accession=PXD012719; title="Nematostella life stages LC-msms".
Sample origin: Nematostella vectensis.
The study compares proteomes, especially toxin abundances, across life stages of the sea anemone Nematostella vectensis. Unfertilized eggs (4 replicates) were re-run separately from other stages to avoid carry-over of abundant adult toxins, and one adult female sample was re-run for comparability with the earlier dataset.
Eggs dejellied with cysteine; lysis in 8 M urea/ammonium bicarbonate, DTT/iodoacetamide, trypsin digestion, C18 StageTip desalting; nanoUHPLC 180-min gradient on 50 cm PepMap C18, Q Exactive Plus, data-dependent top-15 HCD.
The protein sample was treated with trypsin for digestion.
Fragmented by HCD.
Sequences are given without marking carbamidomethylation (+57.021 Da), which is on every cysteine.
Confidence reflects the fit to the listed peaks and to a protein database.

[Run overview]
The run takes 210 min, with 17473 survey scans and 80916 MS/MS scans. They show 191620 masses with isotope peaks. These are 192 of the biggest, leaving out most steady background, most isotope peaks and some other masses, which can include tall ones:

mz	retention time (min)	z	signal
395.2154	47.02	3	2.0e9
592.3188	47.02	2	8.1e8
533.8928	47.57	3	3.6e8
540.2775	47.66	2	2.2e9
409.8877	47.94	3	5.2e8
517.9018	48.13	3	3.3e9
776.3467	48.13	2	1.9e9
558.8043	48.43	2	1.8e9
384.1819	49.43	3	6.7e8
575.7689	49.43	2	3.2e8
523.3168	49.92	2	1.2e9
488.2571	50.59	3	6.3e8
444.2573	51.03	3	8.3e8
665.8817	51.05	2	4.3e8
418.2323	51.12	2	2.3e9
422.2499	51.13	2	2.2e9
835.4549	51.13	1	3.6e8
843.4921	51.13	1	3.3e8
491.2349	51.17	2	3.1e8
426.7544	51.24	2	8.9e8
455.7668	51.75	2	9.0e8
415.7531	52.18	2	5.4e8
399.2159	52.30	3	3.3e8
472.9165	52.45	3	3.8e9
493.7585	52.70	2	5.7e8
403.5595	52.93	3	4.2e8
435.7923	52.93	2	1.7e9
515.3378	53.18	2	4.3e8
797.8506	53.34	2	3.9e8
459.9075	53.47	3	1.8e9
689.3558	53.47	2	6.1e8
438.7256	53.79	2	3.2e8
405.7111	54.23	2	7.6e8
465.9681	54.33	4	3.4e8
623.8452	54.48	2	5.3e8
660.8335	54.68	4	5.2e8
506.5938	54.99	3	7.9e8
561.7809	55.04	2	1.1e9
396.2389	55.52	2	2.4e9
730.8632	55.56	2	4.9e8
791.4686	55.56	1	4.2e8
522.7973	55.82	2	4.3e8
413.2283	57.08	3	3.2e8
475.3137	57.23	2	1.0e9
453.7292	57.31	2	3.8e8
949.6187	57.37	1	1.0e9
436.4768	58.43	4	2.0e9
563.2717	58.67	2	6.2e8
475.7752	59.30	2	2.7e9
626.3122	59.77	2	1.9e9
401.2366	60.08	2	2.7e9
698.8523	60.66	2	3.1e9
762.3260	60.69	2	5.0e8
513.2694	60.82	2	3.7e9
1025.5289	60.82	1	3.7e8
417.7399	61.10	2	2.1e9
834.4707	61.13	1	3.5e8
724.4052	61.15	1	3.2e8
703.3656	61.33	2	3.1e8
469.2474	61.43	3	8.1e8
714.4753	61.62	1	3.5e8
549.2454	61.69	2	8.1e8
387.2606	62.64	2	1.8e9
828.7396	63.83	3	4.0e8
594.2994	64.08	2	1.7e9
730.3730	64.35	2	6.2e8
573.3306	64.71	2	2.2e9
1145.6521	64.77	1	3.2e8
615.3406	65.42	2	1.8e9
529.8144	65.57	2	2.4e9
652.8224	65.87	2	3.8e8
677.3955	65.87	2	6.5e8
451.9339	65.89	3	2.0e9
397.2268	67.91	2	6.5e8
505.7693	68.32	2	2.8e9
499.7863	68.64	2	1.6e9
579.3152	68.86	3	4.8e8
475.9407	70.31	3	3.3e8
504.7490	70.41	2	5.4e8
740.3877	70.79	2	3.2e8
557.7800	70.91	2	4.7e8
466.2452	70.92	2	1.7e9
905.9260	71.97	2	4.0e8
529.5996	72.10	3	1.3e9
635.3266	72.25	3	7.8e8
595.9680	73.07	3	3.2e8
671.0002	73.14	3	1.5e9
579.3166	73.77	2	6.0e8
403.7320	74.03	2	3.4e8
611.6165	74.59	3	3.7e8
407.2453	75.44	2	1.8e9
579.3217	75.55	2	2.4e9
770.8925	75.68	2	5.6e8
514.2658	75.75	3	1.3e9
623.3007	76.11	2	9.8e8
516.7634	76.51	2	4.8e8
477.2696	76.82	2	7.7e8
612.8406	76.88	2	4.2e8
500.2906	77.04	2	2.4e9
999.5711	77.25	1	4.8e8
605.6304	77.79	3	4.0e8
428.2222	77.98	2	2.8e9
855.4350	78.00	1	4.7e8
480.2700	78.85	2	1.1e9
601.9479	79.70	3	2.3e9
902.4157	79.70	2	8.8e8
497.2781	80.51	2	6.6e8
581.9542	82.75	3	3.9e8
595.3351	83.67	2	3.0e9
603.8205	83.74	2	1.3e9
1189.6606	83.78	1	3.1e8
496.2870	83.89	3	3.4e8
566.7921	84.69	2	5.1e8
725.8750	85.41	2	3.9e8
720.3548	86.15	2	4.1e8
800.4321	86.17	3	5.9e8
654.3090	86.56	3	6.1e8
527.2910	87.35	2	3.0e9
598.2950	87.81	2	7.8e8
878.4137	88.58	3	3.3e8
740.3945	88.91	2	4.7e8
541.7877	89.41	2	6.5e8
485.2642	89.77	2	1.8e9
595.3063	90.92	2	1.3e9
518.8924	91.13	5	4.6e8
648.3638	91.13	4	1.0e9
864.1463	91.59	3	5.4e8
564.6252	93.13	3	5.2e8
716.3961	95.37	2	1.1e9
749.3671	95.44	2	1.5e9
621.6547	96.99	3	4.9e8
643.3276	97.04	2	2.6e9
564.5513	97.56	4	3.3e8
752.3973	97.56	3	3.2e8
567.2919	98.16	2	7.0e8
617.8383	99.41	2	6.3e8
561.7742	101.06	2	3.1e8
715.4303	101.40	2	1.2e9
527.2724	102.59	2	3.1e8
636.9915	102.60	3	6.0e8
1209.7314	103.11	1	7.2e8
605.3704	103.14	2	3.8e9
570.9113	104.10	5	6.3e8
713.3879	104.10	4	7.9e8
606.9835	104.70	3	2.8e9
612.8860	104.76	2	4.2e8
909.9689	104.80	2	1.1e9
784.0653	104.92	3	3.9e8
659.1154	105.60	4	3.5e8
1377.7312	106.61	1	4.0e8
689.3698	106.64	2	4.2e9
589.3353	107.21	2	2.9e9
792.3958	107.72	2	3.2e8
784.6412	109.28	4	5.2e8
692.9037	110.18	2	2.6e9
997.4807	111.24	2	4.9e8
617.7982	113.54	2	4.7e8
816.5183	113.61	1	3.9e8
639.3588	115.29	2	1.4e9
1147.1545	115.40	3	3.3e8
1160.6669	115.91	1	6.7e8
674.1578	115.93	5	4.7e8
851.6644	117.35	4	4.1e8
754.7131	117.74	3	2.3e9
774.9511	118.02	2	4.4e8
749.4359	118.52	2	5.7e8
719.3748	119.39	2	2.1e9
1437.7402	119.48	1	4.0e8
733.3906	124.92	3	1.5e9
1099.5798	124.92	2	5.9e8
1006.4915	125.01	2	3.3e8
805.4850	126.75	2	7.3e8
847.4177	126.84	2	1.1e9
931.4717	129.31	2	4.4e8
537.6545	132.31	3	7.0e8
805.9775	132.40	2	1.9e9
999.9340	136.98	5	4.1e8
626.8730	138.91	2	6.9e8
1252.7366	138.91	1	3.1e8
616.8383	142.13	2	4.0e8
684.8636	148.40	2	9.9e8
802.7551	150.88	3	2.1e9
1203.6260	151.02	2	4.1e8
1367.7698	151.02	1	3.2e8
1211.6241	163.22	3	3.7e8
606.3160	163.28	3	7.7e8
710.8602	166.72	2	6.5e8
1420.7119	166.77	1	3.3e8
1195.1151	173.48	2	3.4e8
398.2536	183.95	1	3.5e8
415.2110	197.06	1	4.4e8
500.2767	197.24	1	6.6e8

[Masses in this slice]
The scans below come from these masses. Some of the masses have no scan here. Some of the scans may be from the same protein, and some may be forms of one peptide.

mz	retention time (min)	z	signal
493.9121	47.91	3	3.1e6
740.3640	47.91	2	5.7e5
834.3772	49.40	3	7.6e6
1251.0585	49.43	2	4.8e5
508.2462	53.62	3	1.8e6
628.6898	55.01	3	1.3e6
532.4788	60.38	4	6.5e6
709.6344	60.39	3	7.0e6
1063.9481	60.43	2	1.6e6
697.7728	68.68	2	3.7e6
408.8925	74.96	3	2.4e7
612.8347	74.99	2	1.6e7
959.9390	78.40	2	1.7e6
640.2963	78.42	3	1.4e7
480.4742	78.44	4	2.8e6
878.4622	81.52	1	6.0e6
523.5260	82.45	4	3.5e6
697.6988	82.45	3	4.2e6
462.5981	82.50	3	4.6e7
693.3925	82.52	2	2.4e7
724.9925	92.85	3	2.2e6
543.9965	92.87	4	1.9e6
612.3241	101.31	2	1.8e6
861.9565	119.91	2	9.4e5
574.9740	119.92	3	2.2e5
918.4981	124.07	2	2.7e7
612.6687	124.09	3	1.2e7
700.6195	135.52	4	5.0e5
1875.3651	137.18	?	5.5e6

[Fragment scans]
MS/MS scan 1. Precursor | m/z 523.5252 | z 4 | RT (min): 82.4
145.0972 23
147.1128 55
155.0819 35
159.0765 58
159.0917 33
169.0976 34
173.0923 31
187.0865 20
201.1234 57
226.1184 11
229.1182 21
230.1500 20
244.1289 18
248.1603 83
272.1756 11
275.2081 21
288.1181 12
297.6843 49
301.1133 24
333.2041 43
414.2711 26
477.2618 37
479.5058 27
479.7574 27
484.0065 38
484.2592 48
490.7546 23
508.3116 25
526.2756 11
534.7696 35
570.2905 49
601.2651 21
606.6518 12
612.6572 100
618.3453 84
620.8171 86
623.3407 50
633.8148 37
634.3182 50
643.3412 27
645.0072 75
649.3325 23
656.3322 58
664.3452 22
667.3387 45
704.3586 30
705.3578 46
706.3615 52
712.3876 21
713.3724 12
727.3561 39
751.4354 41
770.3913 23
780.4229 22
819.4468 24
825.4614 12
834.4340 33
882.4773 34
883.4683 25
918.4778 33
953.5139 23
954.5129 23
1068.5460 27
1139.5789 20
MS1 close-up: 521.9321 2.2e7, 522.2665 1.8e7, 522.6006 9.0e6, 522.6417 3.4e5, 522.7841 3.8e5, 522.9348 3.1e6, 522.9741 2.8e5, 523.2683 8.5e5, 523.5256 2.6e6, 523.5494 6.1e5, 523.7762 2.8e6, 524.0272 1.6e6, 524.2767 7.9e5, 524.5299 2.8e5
Identified fragments:
145.0972  internal AT-CO
147.1128  y1
155.0819  internal GP
159.0765  b2
169.0976  internal PA
173.0923  internal AT
201.1234  internal DL-CO
229.1182  internal DL
230.1500  y2-H2O
244.1289  internal KD
248.1603  y2
288.1181  internal TAD
477.2618  y8^2+
484.0065  y18^4+
484.2592  y18^4+ iso1
508.3116  y4
534.7696  y9^2+
570.2905  y10^2+
612.6572  y17^3+
620.8171  y11^2+
623.3407  y5
645.0072  y18^3+
649.3325  b7-H2O
656.3322  y12^2+
667.3387  b7
704.3586  y13-NH3^2+
751.4354  y6
770.3913  y14^2+
780.4229  b8
834.4340  y15^2+
882.4773  y7
918.4778  y17^2+
953.5139  y8
954.5129  y8 iso1
1068.5460  y9
1139.5789  y10
Top candidate: TGPPAKDLATADAMKDFITK 0.99
Source protein: Protein disulfide-isomerase (NEMVEDRAFT_v1g118540, A7SHH5)

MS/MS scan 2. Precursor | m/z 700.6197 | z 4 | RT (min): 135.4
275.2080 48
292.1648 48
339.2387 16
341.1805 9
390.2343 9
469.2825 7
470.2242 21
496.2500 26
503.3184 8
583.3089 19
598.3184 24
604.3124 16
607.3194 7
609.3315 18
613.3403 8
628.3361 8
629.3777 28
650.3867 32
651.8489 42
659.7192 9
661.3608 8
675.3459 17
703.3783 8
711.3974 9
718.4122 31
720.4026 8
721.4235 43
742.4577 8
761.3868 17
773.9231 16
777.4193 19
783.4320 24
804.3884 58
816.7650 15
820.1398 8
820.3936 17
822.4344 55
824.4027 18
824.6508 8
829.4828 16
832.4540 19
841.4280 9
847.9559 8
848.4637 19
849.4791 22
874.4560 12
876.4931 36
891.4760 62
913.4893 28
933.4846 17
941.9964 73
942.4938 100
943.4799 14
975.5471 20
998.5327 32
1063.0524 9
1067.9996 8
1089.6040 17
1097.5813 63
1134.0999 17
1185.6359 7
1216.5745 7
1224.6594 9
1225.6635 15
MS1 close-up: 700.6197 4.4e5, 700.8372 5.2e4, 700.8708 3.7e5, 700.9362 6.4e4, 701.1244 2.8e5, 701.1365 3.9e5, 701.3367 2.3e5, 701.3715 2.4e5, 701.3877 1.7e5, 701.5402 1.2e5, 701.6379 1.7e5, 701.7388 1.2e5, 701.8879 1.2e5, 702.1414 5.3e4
Identified fragments:
275.2080  y2
341.1805  internal PTAA
390.2343  y3
470.2242  internal PTAAE
503.3184  y4
583.3089  internal PTAAEI
604.3124  b5
628.3361  y16^3+
650.3867  y5
675.3459  b6
721.4235  y6
783.4320  y13^2+
804.3884  b7
822.4344  y22^3+
832.4540  y7-NH3
847.9559  y14^2+
849.4791  y7
891.4760  y15^2+
933.4846  y16-NH3^2+
941.9964  y16^2+
942.4938  y16^2+ iso1
998.5327  y17^2+
1063.0524  y18^2+
1134.0999  y20^2+
1216.5745  b11-H2O
1224.6594  y10
Top candidate: [+43.0058]-YKPTAAEITSENVKEFVQAFLDKK 0.35; something unlisted 0.65
Source protein: Protein disulfide-isomerase (NEMVEDRAFT_v1g118540, A7SHH5), if the peptide is right

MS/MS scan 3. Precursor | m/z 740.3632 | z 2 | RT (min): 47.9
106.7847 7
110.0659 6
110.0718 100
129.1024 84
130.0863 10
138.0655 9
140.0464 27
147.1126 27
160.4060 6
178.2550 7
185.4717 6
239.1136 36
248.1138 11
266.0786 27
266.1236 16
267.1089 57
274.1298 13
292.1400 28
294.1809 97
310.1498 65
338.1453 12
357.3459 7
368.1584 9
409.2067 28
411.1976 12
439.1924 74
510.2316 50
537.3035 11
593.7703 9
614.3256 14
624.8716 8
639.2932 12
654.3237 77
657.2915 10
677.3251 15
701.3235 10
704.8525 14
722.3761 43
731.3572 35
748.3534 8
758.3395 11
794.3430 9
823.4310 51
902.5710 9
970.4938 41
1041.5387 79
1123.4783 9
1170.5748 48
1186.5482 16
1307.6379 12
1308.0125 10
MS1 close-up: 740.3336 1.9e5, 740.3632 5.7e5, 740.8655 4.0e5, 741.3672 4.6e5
Identified fragments:
110.0718  immonium H
129.1024  y1-H2O
130.0863  y1-NH3
147.1126  y1
239.1136  internal TH
267.1089  internal HE
292.1400  b3-H2O
294.1809  y2
310.1498  b3
338.1453  internal HEA
368.1584  internal THE
409.2067  y3
411.1976  a4
439.1924  b4
510.2316  b5
537.3035  y4
593.7703  b12^2+
639.2932  b6-H2O
654.3237  y12^2+
657.2915  b6
704.8525  y13^2+
722.3761  y7
731.3572  p-H2O^2+
758.3395  b7
823.4310  y8
970.4938  y9
1041.5387  y10
1170.5748  y11
1186.5482  b12
1307.6379  y12
Top candidate: ATHEAFTGGAKDFK 0.99
Source protein: Protein disulfide-isomerase (NEMVEDRAFT_v1g118540, A7SHH5)

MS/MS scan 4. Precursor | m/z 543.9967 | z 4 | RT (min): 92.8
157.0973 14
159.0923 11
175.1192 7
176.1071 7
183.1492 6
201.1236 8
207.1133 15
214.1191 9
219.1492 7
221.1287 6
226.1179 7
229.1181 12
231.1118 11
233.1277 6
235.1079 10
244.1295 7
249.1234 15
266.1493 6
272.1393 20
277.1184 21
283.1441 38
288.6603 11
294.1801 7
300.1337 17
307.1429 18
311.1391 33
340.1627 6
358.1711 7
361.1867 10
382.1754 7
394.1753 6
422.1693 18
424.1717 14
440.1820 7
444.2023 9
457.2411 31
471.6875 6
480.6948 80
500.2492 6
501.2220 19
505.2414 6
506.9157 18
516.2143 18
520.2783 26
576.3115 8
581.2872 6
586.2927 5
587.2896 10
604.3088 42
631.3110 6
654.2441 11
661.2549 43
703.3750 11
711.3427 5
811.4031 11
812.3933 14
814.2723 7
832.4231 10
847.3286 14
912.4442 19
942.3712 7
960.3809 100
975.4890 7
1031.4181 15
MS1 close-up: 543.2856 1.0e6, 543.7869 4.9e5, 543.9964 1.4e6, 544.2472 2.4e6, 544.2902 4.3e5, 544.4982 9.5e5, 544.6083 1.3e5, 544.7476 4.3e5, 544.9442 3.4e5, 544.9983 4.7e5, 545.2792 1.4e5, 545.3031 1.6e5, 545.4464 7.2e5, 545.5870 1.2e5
Identified fragments:
159.0923  immonium W
201.1236  internal VE-CO
207.1133  internal YA-CO
214.1191  internal NV
226.1179  b2-H2O
229.1181  internal VE
235.1079  internal YA
244.1295  b2
249.1234  internal EF-CO
272.1393  internal P[+15.9949]W-CO
277.1184  internal EF
283.1441  internal FY-CO
300.1337  internal P[+15.9949]W
307.1429  y2
311.1391  internal FY
340.1627  b3-H2O
358.1711  b3
361.1867  internal NVF
382.1754  internal FYA
422.1693  internal EFY-H2O
424.1717  y6^2+
440.1820  internal EFY
444.2023  y3
457.2411  b4
480.6948  y7^2+
501.2220  y4
516.2143  y8^2+
576.3115  a5
586.2927  b5-H2O
604.3088  b5
654.2441  internal P[+15.9949]WCGH
661.2549  y5
703.3750  b6
814.2723  internal P[+15.9949]WCGHC
832.4231  b7
847.3286  y6
960.3809  y7
1031.4181  y8
Top candidate: DKNVFVEFYAP[+15.9949]WCGHCK 0.85; something unlisted 0.15
Source protein: Protein disulfide-isomerase (NEMVEDRAFT_v1g118540, A7SHH5)

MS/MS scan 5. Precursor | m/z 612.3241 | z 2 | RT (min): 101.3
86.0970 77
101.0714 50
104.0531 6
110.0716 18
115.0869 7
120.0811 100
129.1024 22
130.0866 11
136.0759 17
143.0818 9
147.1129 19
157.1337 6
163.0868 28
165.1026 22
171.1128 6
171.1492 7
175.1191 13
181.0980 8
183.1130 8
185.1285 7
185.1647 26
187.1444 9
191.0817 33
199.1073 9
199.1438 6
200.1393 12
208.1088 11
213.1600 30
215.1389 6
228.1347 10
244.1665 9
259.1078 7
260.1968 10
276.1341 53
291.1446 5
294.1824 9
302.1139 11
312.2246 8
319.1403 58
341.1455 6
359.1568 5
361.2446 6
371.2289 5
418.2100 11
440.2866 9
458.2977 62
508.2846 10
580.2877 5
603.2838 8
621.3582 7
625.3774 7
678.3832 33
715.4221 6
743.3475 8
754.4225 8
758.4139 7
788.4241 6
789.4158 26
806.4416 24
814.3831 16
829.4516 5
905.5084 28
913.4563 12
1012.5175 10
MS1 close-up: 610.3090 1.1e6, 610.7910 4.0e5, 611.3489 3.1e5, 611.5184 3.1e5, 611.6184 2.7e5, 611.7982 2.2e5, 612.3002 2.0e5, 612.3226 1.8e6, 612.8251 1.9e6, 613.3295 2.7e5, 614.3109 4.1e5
Identified fragments:
86.0970  immonium L/I
101.0714  immonium Q
120.0811  immonium F
129.1024  y1-H2O
130.0866  y1-NH3
136.0759  immonium Y
147.1129  y1
163.0868  a1
171.1128  internal PT-CO
181.0980  internal PT-H2O
187.1444  internal TI-CO
191.0817  b1
199.1073  internal PT
200.1393  internal QV-CO
215.1389  internal TI
228.1347  internal QV
260.1968  y2
291.1446  a2
302.1139  b2-NH3
319.1403  b2
361.2446  y3
418.2100  b3
440.2866  y4-H2O
458.2977  y4
508.2846  y9-H2O^2+
603.2838  b5
621.3582  y5
678.3832  y6
788.4241  y7-H2O
789.4158  y7-NH3
806.4416  y7
905.5084  y8
Top candidate: [+43.0058]-FQVQGYPTIK 0.90
Source protein: Protein disulfide-isomerase (NEMVEDRAFT_v1g118540, A7SHH5)

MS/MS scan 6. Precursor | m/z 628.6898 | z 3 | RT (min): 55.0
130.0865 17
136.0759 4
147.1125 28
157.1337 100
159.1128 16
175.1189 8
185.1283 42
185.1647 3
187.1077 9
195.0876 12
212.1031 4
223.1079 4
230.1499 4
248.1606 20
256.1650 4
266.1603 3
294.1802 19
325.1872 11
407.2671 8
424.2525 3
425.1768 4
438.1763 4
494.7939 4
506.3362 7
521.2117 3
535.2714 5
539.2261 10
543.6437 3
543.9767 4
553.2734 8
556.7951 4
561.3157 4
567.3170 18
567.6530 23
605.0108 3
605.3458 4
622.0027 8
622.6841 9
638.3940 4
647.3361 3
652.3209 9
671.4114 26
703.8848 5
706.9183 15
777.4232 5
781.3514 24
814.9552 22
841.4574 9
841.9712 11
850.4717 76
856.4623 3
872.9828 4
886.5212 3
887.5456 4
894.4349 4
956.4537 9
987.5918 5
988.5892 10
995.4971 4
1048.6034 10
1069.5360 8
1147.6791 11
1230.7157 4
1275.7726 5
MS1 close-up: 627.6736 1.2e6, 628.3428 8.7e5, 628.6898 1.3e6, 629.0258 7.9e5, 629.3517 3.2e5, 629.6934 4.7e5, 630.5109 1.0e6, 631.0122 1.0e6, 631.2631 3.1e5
Identified fragments:
130.0865  y1-NH3
147.1125  y1
157.1337  a2
185.1283  b2
256.1650  b3
266.1603  internal HK
294.1802  y2
325.1872  b4-H2O
407.2671  y3
425.1768  internal ASEH
506.3362  y4
567.3170  y15^3+
567.6530  y15^3+ iso1
605.0108  y16^3+
605.3458  y16^3+ iso1
622.6841  p-H2O^3+
638.3940  y11^2+
706.9183  y12^2+
814.9552  y14^2+
841.4574  y15-H2O^2+
841.9712  y15-NH3^2+
850.4717  y15^2+
1048.6034  y9
1147.6791  y10
1275.7726  y11
Top candidate: AIASEHKVEGDKIVLFK 0.99
Source protein: Protein disulfide-isomerase (NEMVEDRAFT_v1g118540, A7SHH5)
Further peaks fit a co-eluting peptide: HGQDTIELTSKPNLVTK, 3+, precursor 627.67. Ions: b2 195.0876, y2 248.1606, b4 438.1763, y6 671.4114, b7 781.3514, b8 894.4349

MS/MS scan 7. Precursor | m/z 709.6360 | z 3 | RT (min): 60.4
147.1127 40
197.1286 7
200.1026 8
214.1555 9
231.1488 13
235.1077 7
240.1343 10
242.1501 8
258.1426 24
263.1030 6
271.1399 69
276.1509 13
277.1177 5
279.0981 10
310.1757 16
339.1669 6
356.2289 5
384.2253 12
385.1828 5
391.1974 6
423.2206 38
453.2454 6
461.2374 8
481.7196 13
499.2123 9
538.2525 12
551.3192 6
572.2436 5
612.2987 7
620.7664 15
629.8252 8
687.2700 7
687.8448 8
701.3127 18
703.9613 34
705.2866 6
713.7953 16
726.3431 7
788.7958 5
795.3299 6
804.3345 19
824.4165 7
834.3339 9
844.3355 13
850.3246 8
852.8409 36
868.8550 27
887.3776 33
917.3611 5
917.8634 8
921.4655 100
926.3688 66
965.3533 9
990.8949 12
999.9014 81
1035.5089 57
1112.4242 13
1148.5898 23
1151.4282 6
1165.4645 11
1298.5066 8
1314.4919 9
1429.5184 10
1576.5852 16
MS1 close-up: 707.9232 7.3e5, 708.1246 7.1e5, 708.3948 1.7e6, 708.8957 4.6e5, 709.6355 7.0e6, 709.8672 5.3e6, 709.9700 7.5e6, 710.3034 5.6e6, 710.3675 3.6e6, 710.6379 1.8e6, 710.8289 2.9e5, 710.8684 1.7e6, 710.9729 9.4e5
Identified fragments:
147.1127  y1
235.1077  internal FD-CO
258.1426  y2-H2O
263.1030  internal FD
277.1177  internal FE
279.0981  internal DY
391.1974  b3
423.2206  y3
481.7196  b8^2+
538.2525  y4
620.7664  b10^2+
701.3127  y5
703.9613  p-NH3^3+
705.2866  b12-NH3^2+
713.7953  b12^2+
795.3299  b13^2+
804.3345  y13^2+
844.3355  b14-NH3^2+
852.8409  b14^2+
868.8550  y14^2+
887.3776  y7
917.3611  b15-H2O^2+
917.8634  b15-NH3^2+
926.3688  b15^2+
990.8949  b16^2+
999.9014  y16^2+
1165.4645  y9
Top candidate: KFDEGRNDYDGEYDFEK 0.99
Source protein: Protein disulfide-isomerase (NEMVEDRAFT_v1g118540, A7SHH5)
Further peaks fit a co-eluting peptide: AAQINPDSAQIYK, 2+, precursor 709.87. Ions: b3 271.1399, y2 310.1757, b4 384.2253, y4 551.3192, y7 824.4165, y8 921.4655, y9 1035.5089, y10 1148.5898

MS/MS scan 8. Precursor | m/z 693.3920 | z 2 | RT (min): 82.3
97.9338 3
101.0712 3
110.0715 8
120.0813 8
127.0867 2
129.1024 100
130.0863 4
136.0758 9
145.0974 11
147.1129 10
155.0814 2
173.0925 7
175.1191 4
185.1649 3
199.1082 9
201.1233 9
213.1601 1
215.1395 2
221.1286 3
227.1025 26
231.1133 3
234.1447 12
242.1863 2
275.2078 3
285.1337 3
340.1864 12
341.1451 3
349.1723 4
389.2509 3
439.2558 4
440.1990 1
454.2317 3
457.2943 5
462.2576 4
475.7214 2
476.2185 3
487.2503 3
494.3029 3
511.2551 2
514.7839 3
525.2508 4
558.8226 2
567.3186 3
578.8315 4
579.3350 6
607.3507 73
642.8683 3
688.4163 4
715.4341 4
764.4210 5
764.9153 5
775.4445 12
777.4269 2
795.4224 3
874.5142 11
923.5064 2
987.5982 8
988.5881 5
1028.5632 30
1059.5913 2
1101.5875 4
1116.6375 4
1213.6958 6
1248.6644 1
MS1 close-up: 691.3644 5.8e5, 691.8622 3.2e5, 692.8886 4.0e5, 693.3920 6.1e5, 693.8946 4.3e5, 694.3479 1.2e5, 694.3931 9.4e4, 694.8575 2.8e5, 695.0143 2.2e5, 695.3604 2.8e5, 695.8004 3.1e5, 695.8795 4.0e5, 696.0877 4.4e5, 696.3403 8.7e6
Identified fragments:
129.1024  y1-H2O
130.0863  y1-NH3
145.0974  a2
147.1129  y1
155.0814  b2-H2O
173.0925  b2
275.2078  y2
340.1864  internal PEI
389.2509  y3
439.2558  internal PEIV
494.3029  y8^2+
558.8226  y9^2+
607.3507  y10^2+
642.8683  y11^2+
688.4163  y5
775.4445  y6
874.5142  y7
987.5982  y8
1116.6375  y9
1213.6958  y10
Top candidate: TAPEIVSWLNKK 0.99
Source protein: Protein disulfide-isomerase (NEMVEDRAFT_v1g118540, A7SHH5)

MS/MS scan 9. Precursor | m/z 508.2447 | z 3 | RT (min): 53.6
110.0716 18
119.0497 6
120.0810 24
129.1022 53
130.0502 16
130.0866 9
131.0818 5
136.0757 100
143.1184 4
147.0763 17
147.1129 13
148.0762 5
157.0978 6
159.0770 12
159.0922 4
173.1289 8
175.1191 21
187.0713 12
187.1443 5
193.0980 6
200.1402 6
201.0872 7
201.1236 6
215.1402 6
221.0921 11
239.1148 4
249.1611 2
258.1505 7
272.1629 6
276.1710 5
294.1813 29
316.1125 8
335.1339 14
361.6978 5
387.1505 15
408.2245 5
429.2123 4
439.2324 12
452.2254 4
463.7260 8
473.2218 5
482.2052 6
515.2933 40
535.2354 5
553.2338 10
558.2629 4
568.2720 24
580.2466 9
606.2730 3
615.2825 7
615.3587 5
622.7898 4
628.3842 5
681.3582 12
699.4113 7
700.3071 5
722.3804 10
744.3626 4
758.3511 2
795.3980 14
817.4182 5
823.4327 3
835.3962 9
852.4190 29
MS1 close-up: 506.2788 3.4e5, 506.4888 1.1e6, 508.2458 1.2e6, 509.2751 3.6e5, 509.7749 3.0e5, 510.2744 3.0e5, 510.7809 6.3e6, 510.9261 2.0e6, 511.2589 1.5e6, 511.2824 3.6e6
Identified fragments:
110.0716  immonium H
120.0810  immonium F
129.1022  y1-H2O
130.0866  y1-NH3
147.1129  y1
276.1710  y2-H2O
294.1813  y2
361.6978  y7^2+
482.2052  b4
553.2338  b5
606.2730  b12-H2O^2+
615.2825  b12^2+
700.3071  b6
722.3804  y7
823.4327  y8
Top candidate: [+43.0058]-ATHEAFTGGAKDFK 0.30; something unlisted 0.70
Source protein: Protein disulfide-isomerase (NEMVEDRAFT_v1g118540, A7SHH5), if the peptide is right

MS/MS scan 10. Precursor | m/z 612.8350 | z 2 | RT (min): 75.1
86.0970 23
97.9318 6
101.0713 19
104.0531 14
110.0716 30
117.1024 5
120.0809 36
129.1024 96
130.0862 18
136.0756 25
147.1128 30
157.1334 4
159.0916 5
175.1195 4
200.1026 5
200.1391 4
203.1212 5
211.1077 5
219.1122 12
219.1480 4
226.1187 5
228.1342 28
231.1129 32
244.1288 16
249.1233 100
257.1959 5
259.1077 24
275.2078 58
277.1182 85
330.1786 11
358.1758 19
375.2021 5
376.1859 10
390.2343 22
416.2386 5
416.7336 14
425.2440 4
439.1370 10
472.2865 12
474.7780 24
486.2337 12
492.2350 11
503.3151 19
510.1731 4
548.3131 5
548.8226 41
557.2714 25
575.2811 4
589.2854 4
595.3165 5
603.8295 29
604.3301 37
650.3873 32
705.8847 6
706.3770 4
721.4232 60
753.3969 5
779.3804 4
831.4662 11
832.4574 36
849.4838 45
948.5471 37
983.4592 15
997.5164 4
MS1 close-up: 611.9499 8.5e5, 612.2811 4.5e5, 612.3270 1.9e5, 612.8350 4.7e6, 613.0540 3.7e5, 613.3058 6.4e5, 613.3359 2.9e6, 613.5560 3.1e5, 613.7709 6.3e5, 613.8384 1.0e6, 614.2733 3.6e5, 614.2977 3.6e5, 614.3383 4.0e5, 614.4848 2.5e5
Identified fragments:
86.0970  immonium L/I
101.0713  immonium Q
120.0809  immonium F
129.1024  y1-H2O
130.0862  y1-NH3
147.1128  y1
200.1026  internal QA
200.1391  internal VQ-CO
219.1122  internal AF
228.1342  internal VQ
244.1288  internal DK
249.1233  a2
257.1959  y2-H2O
259.1077  b2-H2O
275.2078  y2
277.1182  b2
358.1758  b3-H2O
375.2021  internal FVQ
376.1859  b3
390.2343  y3
416.2386  y7-H2O^2+
416.7336  y7-NH3^2+
425.2440  y7^2+
474.7780  y8^2+
486.2337  b4-H2O
503.3151  y4
548.3131  y9^2+
557.2714  b5-H2O
575.2811  b5
603.8295  p-H2O^2+
604.3301  p-H2O^2+ iso1
650.3873  y5
721.4232  y6
831.4662  y7-H2O
832.4574  y7-NH3
849.4838  y7
948.5471  y8
Top candidate: EFVQAFLDKK 0.99
Source protein: Protein disulfide-isomerase (NEMVEDRAFT_v1g118540, A7SHH5)

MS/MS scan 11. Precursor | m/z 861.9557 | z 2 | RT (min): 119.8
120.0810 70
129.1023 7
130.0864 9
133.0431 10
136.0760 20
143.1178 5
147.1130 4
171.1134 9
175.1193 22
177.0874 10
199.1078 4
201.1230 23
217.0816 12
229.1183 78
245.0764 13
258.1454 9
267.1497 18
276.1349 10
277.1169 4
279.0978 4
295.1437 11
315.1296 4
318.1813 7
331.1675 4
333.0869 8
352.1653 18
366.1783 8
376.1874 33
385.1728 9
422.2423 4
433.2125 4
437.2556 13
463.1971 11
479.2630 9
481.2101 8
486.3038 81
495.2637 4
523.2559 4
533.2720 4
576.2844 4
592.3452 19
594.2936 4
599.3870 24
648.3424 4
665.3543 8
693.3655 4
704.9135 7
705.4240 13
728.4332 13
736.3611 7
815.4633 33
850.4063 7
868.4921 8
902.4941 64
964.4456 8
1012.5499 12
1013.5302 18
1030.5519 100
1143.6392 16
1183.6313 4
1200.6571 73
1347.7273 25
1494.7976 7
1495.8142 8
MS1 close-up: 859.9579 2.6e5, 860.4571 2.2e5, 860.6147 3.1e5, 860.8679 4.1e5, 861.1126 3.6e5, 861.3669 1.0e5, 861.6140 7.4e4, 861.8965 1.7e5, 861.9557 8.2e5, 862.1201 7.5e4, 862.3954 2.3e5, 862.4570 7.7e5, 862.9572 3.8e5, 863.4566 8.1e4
Identified fragments:
120.0810  immonium F
143.1178  internal GI-CO
171.1134  internal GI
175.1193  y1
199.1078  internal PT
201.1230  a2
217.0816  internal SE
229.1183  b2
267.1497  internal FF-CO
277.1169  internal EF
295.1437  internal FF
318.1813  internal FGI
352.1653  internal FFG
376.1874  b3
481.2101  internal EFFG
486.3038  y4
495.2637  a4
523.2559  b4
599.3870  y5
693.3655  b6
728.4332  y6
815.4633  y7
902.4941  y8
1012.5499  y9-H2O
1013.5302  y9-NH3
1030.5519  y9
1143.6392  y10
1183.6313  y11-NH3
1200.6571  y11
1347.7273  y12
1494.7976  y13
Top candidate: VEFFGIQSSELPTIR 0.99
Source protein: Protein disulfide-isomerase (NEMVEDRAFT_v1g118540, A7SHH5)

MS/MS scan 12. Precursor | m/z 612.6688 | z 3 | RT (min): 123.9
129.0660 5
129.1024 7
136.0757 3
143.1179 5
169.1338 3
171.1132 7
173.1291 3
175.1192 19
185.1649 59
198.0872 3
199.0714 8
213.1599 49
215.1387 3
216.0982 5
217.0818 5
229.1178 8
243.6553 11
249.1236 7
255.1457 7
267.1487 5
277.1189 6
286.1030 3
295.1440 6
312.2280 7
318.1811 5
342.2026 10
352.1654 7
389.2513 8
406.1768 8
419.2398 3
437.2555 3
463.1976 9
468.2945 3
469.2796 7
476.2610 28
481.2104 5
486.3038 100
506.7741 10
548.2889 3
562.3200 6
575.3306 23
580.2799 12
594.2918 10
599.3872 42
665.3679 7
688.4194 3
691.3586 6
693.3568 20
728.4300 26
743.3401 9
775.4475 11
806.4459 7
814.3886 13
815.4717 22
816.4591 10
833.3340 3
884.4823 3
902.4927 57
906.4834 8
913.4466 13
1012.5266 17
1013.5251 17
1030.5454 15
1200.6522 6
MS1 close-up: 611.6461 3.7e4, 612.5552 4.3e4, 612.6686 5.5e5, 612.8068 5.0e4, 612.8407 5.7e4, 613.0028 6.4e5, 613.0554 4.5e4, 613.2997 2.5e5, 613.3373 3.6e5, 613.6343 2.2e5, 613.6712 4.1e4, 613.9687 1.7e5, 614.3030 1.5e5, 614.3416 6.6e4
Against scan 11, the neutral mass is about 113.09 Da heavier. Shared peaks include that scan's y1, y4, y5, y6, y8, y9 and y11. Shifted by that mass: scan 11's b2 to 342.2026 (b3 here), b6 to 806.4459 (b7 here).
Identified fragments:
143.1179  internal GI-CO
171.1132  internal GI
175.1192  y1
185.1649  a2
198.0872  internal QS-H2O
199.0714  internal SE-H2O
213.1599  b2
215.1387  internal TI
216.0982  internal QS
217.0818  internal SE
229.1178  internal VE
243.6553  y4^2+
249.1236  internal EF-CO
267.1487  internal FF-CO
277.1189  internal EF
295.1440  internal FF
318.1811  internal FGI
342.2026  b3
352.1654  internal FFG
389.2513  y3
468.2945  y4-H2O
469.2796  y4-NH3
481.2104  internal EFFG
486.3038  y4
506.7741  y9-H2O^2+
599.3872  y5
665.3679  y12-H2O^2+
693.3568  b6
728.4300  y6
806.4459  b7
884.4823  y8-H2O
902.4927  y8
1013.5251  y9-NH3
1030.5454  y9
1200.6522  y11
Top candidate: IVEFFGIQSSELPTIR 0.99
Source protein: Protein disulfide-isomerase (NEMVEDRAFT_v1g118540, A7SHH5)
Further peaks fit a co-eluting peptide: VIVVAYANYGR, 2+, precursor 612.84. Ions: b3 312.2280, y5 580.2799, y7 814.3886, y8 913.4466, y9 1012.5266

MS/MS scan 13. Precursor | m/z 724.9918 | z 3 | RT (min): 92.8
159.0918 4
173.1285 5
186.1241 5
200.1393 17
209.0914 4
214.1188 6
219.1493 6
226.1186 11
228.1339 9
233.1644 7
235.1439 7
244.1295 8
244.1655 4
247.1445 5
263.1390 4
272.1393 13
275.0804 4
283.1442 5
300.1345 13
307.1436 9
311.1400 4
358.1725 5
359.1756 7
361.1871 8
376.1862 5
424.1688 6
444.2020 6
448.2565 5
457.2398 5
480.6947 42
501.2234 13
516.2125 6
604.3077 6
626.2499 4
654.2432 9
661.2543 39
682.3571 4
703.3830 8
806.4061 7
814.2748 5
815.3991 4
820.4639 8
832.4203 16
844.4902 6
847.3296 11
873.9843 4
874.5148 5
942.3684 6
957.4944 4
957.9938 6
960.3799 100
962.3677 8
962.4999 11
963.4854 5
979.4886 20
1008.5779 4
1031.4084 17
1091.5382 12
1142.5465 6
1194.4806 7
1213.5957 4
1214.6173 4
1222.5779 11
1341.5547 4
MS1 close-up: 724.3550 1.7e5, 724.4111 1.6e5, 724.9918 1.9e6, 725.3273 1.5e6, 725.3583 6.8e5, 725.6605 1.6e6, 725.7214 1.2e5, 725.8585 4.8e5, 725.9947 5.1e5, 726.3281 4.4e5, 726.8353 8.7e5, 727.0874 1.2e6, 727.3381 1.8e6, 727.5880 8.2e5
The same neutral mass as scan 4, in a different charge state and at about the same time. Recurring here: scan 4's y4, y5, y6, y6^2+, y7, y7^2+, y8 and y8^2+.
Identified fragments:
159.0918  immonium W
186.1241  internal NV-CO
214.1188  internal NV
219.1493  internal VF-CO
226.1186  b2-H2O
244.1295  b2
247.1445  internal VF
272.1393  internal P[+15.9949]W-CO
283.1442  internal FY-CO
300.1345  internal P[+15.9949]W
307.1436  y2
311.1400  internal FY
358.1725  b3
361.1871  internal NVF
376.1862  internal FVE
424.1688  y6^2+
444.2020  y3
457.2398  b4
480.6947  y7^2+
501.2234  y4
516.2125  y8^2+
604.3077  b5
654.2432  internal P[+15.9949]WCGH
661.2543  y5
703.3830  b6
814.2748  internal P[+15.9949]WCGHC
815.3991  b7-NH3
832.4203  b7
847.3296  y6
960.3799  y7
979.4886  b8
1031.4084  y8
1142.5465  b9
1194.4806  y9
1213.5957  b10
1341.5547  y10
Top candidate: DKNVFVEFYAP[+15.9949]WCGHCK 0.85; something unlisted 0.15
Source protein: Protein disulfide-isomerase (NEMVEDRAFT_v1g118540, A7SHH5)

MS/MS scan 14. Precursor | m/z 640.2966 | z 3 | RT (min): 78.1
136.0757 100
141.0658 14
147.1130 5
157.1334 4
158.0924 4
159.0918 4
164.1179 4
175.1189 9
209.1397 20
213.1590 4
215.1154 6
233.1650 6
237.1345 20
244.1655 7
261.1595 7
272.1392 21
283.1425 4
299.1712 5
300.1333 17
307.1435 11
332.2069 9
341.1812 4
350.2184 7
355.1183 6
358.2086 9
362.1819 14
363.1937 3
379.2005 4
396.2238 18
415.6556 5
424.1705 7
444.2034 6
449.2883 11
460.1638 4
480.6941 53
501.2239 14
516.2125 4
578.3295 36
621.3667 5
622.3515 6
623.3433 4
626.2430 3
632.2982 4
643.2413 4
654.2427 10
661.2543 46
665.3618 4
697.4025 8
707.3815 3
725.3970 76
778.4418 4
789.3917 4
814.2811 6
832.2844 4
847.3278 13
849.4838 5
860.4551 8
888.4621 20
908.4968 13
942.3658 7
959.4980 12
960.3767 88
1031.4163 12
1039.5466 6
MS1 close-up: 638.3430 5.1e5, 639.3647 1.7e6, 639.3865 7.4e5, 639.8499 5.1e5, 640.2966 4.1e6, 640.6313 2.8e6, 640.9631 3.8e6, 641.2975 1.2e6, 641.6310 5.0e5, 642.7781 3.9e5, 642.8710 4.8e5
Identified fragments:
136.0757  immonium Y
147.1130  y1
159.0918  immonium W
209.1397  a2
213.1590  internal VL
237.1345  b2
272.1392  internal P[+15.9949]W-CO
300.1333  internal P[+15.9949]W
307.1435  y2
332.2069  b3-H2O
350.2184  b3
355.1183  internal CGH
415.6556  y6-NH3^2+
424.1705  y6^2+
444.2034  y3
449.2883  b4
460.1638  internal P[+15.9949]WC
480.6941  y7^2+
501.2239  y4
516.2125  y8^2+
578.3295  b5
654.2427  internal P[+15.9949]WCGH
661.2543  y5
697.4025  a6
707.3815  b6-H2O
725.3970  b6
814.2811  internal P[+15.9949]WCGHC
847.3278  y6
888.4621  b7
959.4980  b8
960.3767  y7
1031.4163  y8
Top candidate: HVLVEFYAP[+15.9949]WCGHCK 0.90
Source protein: Protein disulfide-isomerase (NEMVEDRAFT_v1g118540, A7SHH5)

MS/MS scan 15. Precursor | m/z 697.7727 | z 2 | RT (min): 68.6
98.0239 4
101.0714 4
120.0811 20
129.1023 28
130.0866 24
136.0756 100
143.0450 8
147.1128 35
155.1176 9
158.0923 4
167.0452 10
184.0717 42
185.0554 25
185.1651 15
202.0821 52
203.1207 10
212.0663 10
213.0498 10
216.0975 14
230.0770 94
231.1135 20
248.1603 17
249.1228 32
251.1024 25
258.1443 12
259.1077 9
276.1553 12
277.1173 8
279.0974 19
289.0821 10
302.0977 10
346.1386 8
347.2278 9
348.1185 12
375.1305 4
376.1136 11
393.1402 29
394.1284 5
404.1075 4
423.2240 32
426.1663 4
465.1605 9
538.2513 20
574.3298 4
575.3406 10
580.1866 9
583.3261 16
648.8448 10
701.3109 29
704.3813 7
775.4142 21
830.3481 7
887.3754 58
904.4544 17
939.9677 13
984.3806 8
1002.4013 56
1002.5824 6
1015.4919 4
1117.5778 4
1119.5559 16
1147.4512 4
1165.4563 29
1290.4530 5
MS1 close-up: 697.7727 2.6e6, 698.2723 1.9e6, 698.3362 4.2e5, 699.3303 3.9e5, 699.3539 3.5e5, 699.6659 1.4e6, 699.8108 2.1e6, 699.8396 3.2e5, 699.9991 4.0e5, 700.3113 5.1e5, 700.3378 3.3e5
Against scan 7, this peptide measures about 732.36 Da lighter. Recurring here: that scan's y1, y3, y4, y5, y7 and y9.
Identified fragments:
120.0811  immonium F
129.1023  y1-H2O
130.0866  y1-NH3
136.0756  immonium Y
147.1128  y1
202.0821  a2
212.0663  b2-H2O
213.0498  b2-NH3
230.0770  b2
249.1228  internal FE-CO
251.1024  internal DY-CO
258.1443  y2-H2O
259.1077  internal FE-H2O
276.1553  y2
277.1173  internal FE
279.0974  internal DY
302.0977  internal DGE
375.1305  b3-H2O
376.1136  b3-NH3
393.1402  b3
423.2240  y3
426.1663  internal YDF
465.1605  internal YDGE
538.2513  y4
701.3109  y5
830.3481  y6
887.3754  y7
1002.4013  y8
1147.4512  y9-H2O
1165.4563  y9
Top candidate: NDYDGEYDFEK 0.99
Source protein: Protein disulfide-isomerase (NEMVEDRAFT_v1g118540, A7SHH5)

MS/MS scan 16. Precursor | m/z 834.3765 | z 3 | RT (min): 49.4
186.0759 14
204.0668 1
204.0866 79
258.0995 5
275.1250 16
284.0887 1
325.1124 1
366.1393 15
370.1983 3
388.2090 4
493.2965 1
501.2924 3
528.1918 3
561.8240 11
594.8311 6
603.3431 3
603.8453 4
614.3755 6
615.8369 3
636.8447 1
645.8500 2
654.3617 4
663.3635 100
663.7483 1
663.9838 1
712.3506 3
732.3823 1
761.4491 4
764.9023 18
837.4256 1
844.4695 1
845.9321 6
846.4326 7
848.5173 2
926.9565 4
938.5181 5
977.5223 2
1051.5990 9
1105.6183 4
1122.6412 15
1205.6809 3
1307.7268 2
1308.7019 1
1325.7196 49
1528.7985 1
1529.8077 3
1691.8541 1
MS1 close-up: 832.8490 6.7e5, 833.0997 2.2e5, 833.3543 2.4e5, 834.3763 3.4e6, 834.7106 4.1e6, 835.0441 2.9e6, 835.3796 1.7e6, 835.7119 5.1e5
Identified fragments:
186.0759  HexNAc-H2O
204.0866  HexNAc
275.1250  b2
366.1393  HexHexNAc
370.1983  b3-H2O
388.2090  b3
493.2965  y8^2+
501.2924  b4
528.1918  Hex2HexNAc
561.8240  Y0^2+
614.3755  b5
663.3635  Y1^2+
761.4491  b6
764.9023  Y2^2+
844.4695  b7-H2O
845.9321  Y3^2+
846.4326  Y3^2+ iso1
848.5173  y7
926.9565  Y4^2+
1122.6412  Y0
1325.7196  Y1
1528.7985  Y2
Top candidate: HHILLFTN[+1378.4757]K 0.90
Source protein: Protein disulfide-isomerase (NEMVEDRAFT_v1g118540, A7SHH5)

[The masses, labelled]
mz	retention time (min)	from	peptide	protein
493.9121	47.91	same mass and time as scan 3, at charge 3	ATHEAFTGGAKDFK	Protein disulfide-isomerase (A7SHH5)
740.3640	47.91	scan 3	ATHEAFTGGAKDFK	Protein disulfide-isomerase (A7SHH5)
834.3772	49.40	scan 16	HHILLFTN[+1378.4757]K	Protein disulfide-isomerase (A7SHH5)
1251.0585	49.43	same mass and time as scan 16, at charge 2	HHILLFTN[+1378.4757]K	Protein disulfide-isomerase (A7SHH5)
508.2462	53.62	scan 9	[+43.0058]-ATHEAFTGGAKDFK (only a guess)	Protein disulfide-isomerase (A7SHH5), if the peptide is right
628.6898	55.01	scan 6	AIASEHKVEGDKIVLFK	Protein disulfide-isomerase (A7SHH5)
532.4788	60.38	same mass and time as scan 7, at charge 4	KFDEGRNDYDGEYDFEK	Protein disulfide-isomerase (A7SHH5)
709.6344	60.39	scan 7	KFDEGRNDYDGEYDFEK	Protein disulfide-isomerase (A7SHH5)
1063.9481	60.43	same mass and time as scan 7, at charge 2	KFDEGRNDYDGEYDFEK	Protein disulfide-isomerase (A7SHH5)
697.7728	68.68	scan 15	NDYDGEYDFEK	Protein disulfide-isomerase (A7SHH5)
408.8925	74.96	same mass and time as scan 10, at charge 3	EFVQAFLDKK	Protein disulfide-isomerase (A7SHH5)
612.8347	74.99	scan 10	EFVQAFLDKK	Protein disulfide-isomerase (A7SHH5)
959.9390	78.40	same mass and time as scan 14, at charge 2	HVLVEFYAP[+15.9949]WCGHCK	Protein disulfide-isomerase (A7SHH5)
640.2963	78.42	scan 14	HVLVEFYAP[+15.9949]WCGHCK	Protein disulfide-isomerase (A7SHH5)
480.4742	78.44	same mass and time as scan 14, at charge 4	HVLVEFYAP[+15.9949]WCGHCK	Protein disulfide-isomerase (A7SHH5)
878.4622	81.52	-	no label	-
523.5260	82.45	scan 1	TGPPAKDLATADAMKDFITK	Protein disulfide-isomerase (A7SHH5)
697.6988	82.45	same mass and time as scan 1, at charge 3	TGPPAKDLATADAMKDFITK	Protein disulfide-isomerase (A7SHH5)
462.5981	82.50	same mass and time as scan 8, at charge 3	TAPEIVSWLNKK	Protein disulfide-isomerase (A7SHH5)
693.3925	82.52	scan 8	TAPEIVSWLNKK	Protein disulfide-isomerase (A7SHH5)
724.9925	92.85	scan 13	DKNVFVEFYAP[+15.9949]WCGHCK	Protein disulfide-isomerase (A7SHH5)
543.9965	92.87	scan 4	DKNVFVEFYAP[+15.9949]WCGHCK	Protein disulfide-isomerase (A7SHH5)
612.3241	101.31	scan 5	[+43.0058]-FQVQGYPTIK	Protein disulfide-isomerase (A7SHH5)
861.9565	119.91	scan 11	VEFFGIQSSELPTIR	Protein disulfide-isomerase (A7SHH5)
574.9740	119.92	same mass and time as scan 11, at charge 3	VEFFGIQSSELPTIR	Protein disulfide-isomerase (A7SHH5)
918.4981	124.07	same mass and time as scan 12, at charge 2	IVEFFGIQSSELPTIR	Protein disulfide-isomerase (A7SHH5)
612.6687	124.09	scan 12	IVEFFGIQSSELPTIR	Protein disulfide-isomerase (A7SHH5)
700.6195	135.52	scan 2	[+43.0058]-YKPTAAEITSENVKEFVQAFLDKK (only a guess)	Protein disulfide-isomerase (A7SHH5), if the peptide is right
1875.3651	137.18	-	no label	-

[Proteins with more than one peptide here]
- Scans 1, 3, 4, 5, 6, 7, 8, 10, 11, 12, 13, 14, 15 and 16: 13 peptides of Protein disulfide-isomerase (NEMVEDRAFT_v1g118540, A7SHH5). These scans cover residues 43-57, 94-103, 118-149, 187-220, 251-259, 266-279, 297-312, 338-347 and 382-398 of its 481 residues. Scans 2 and 9 may belong here too.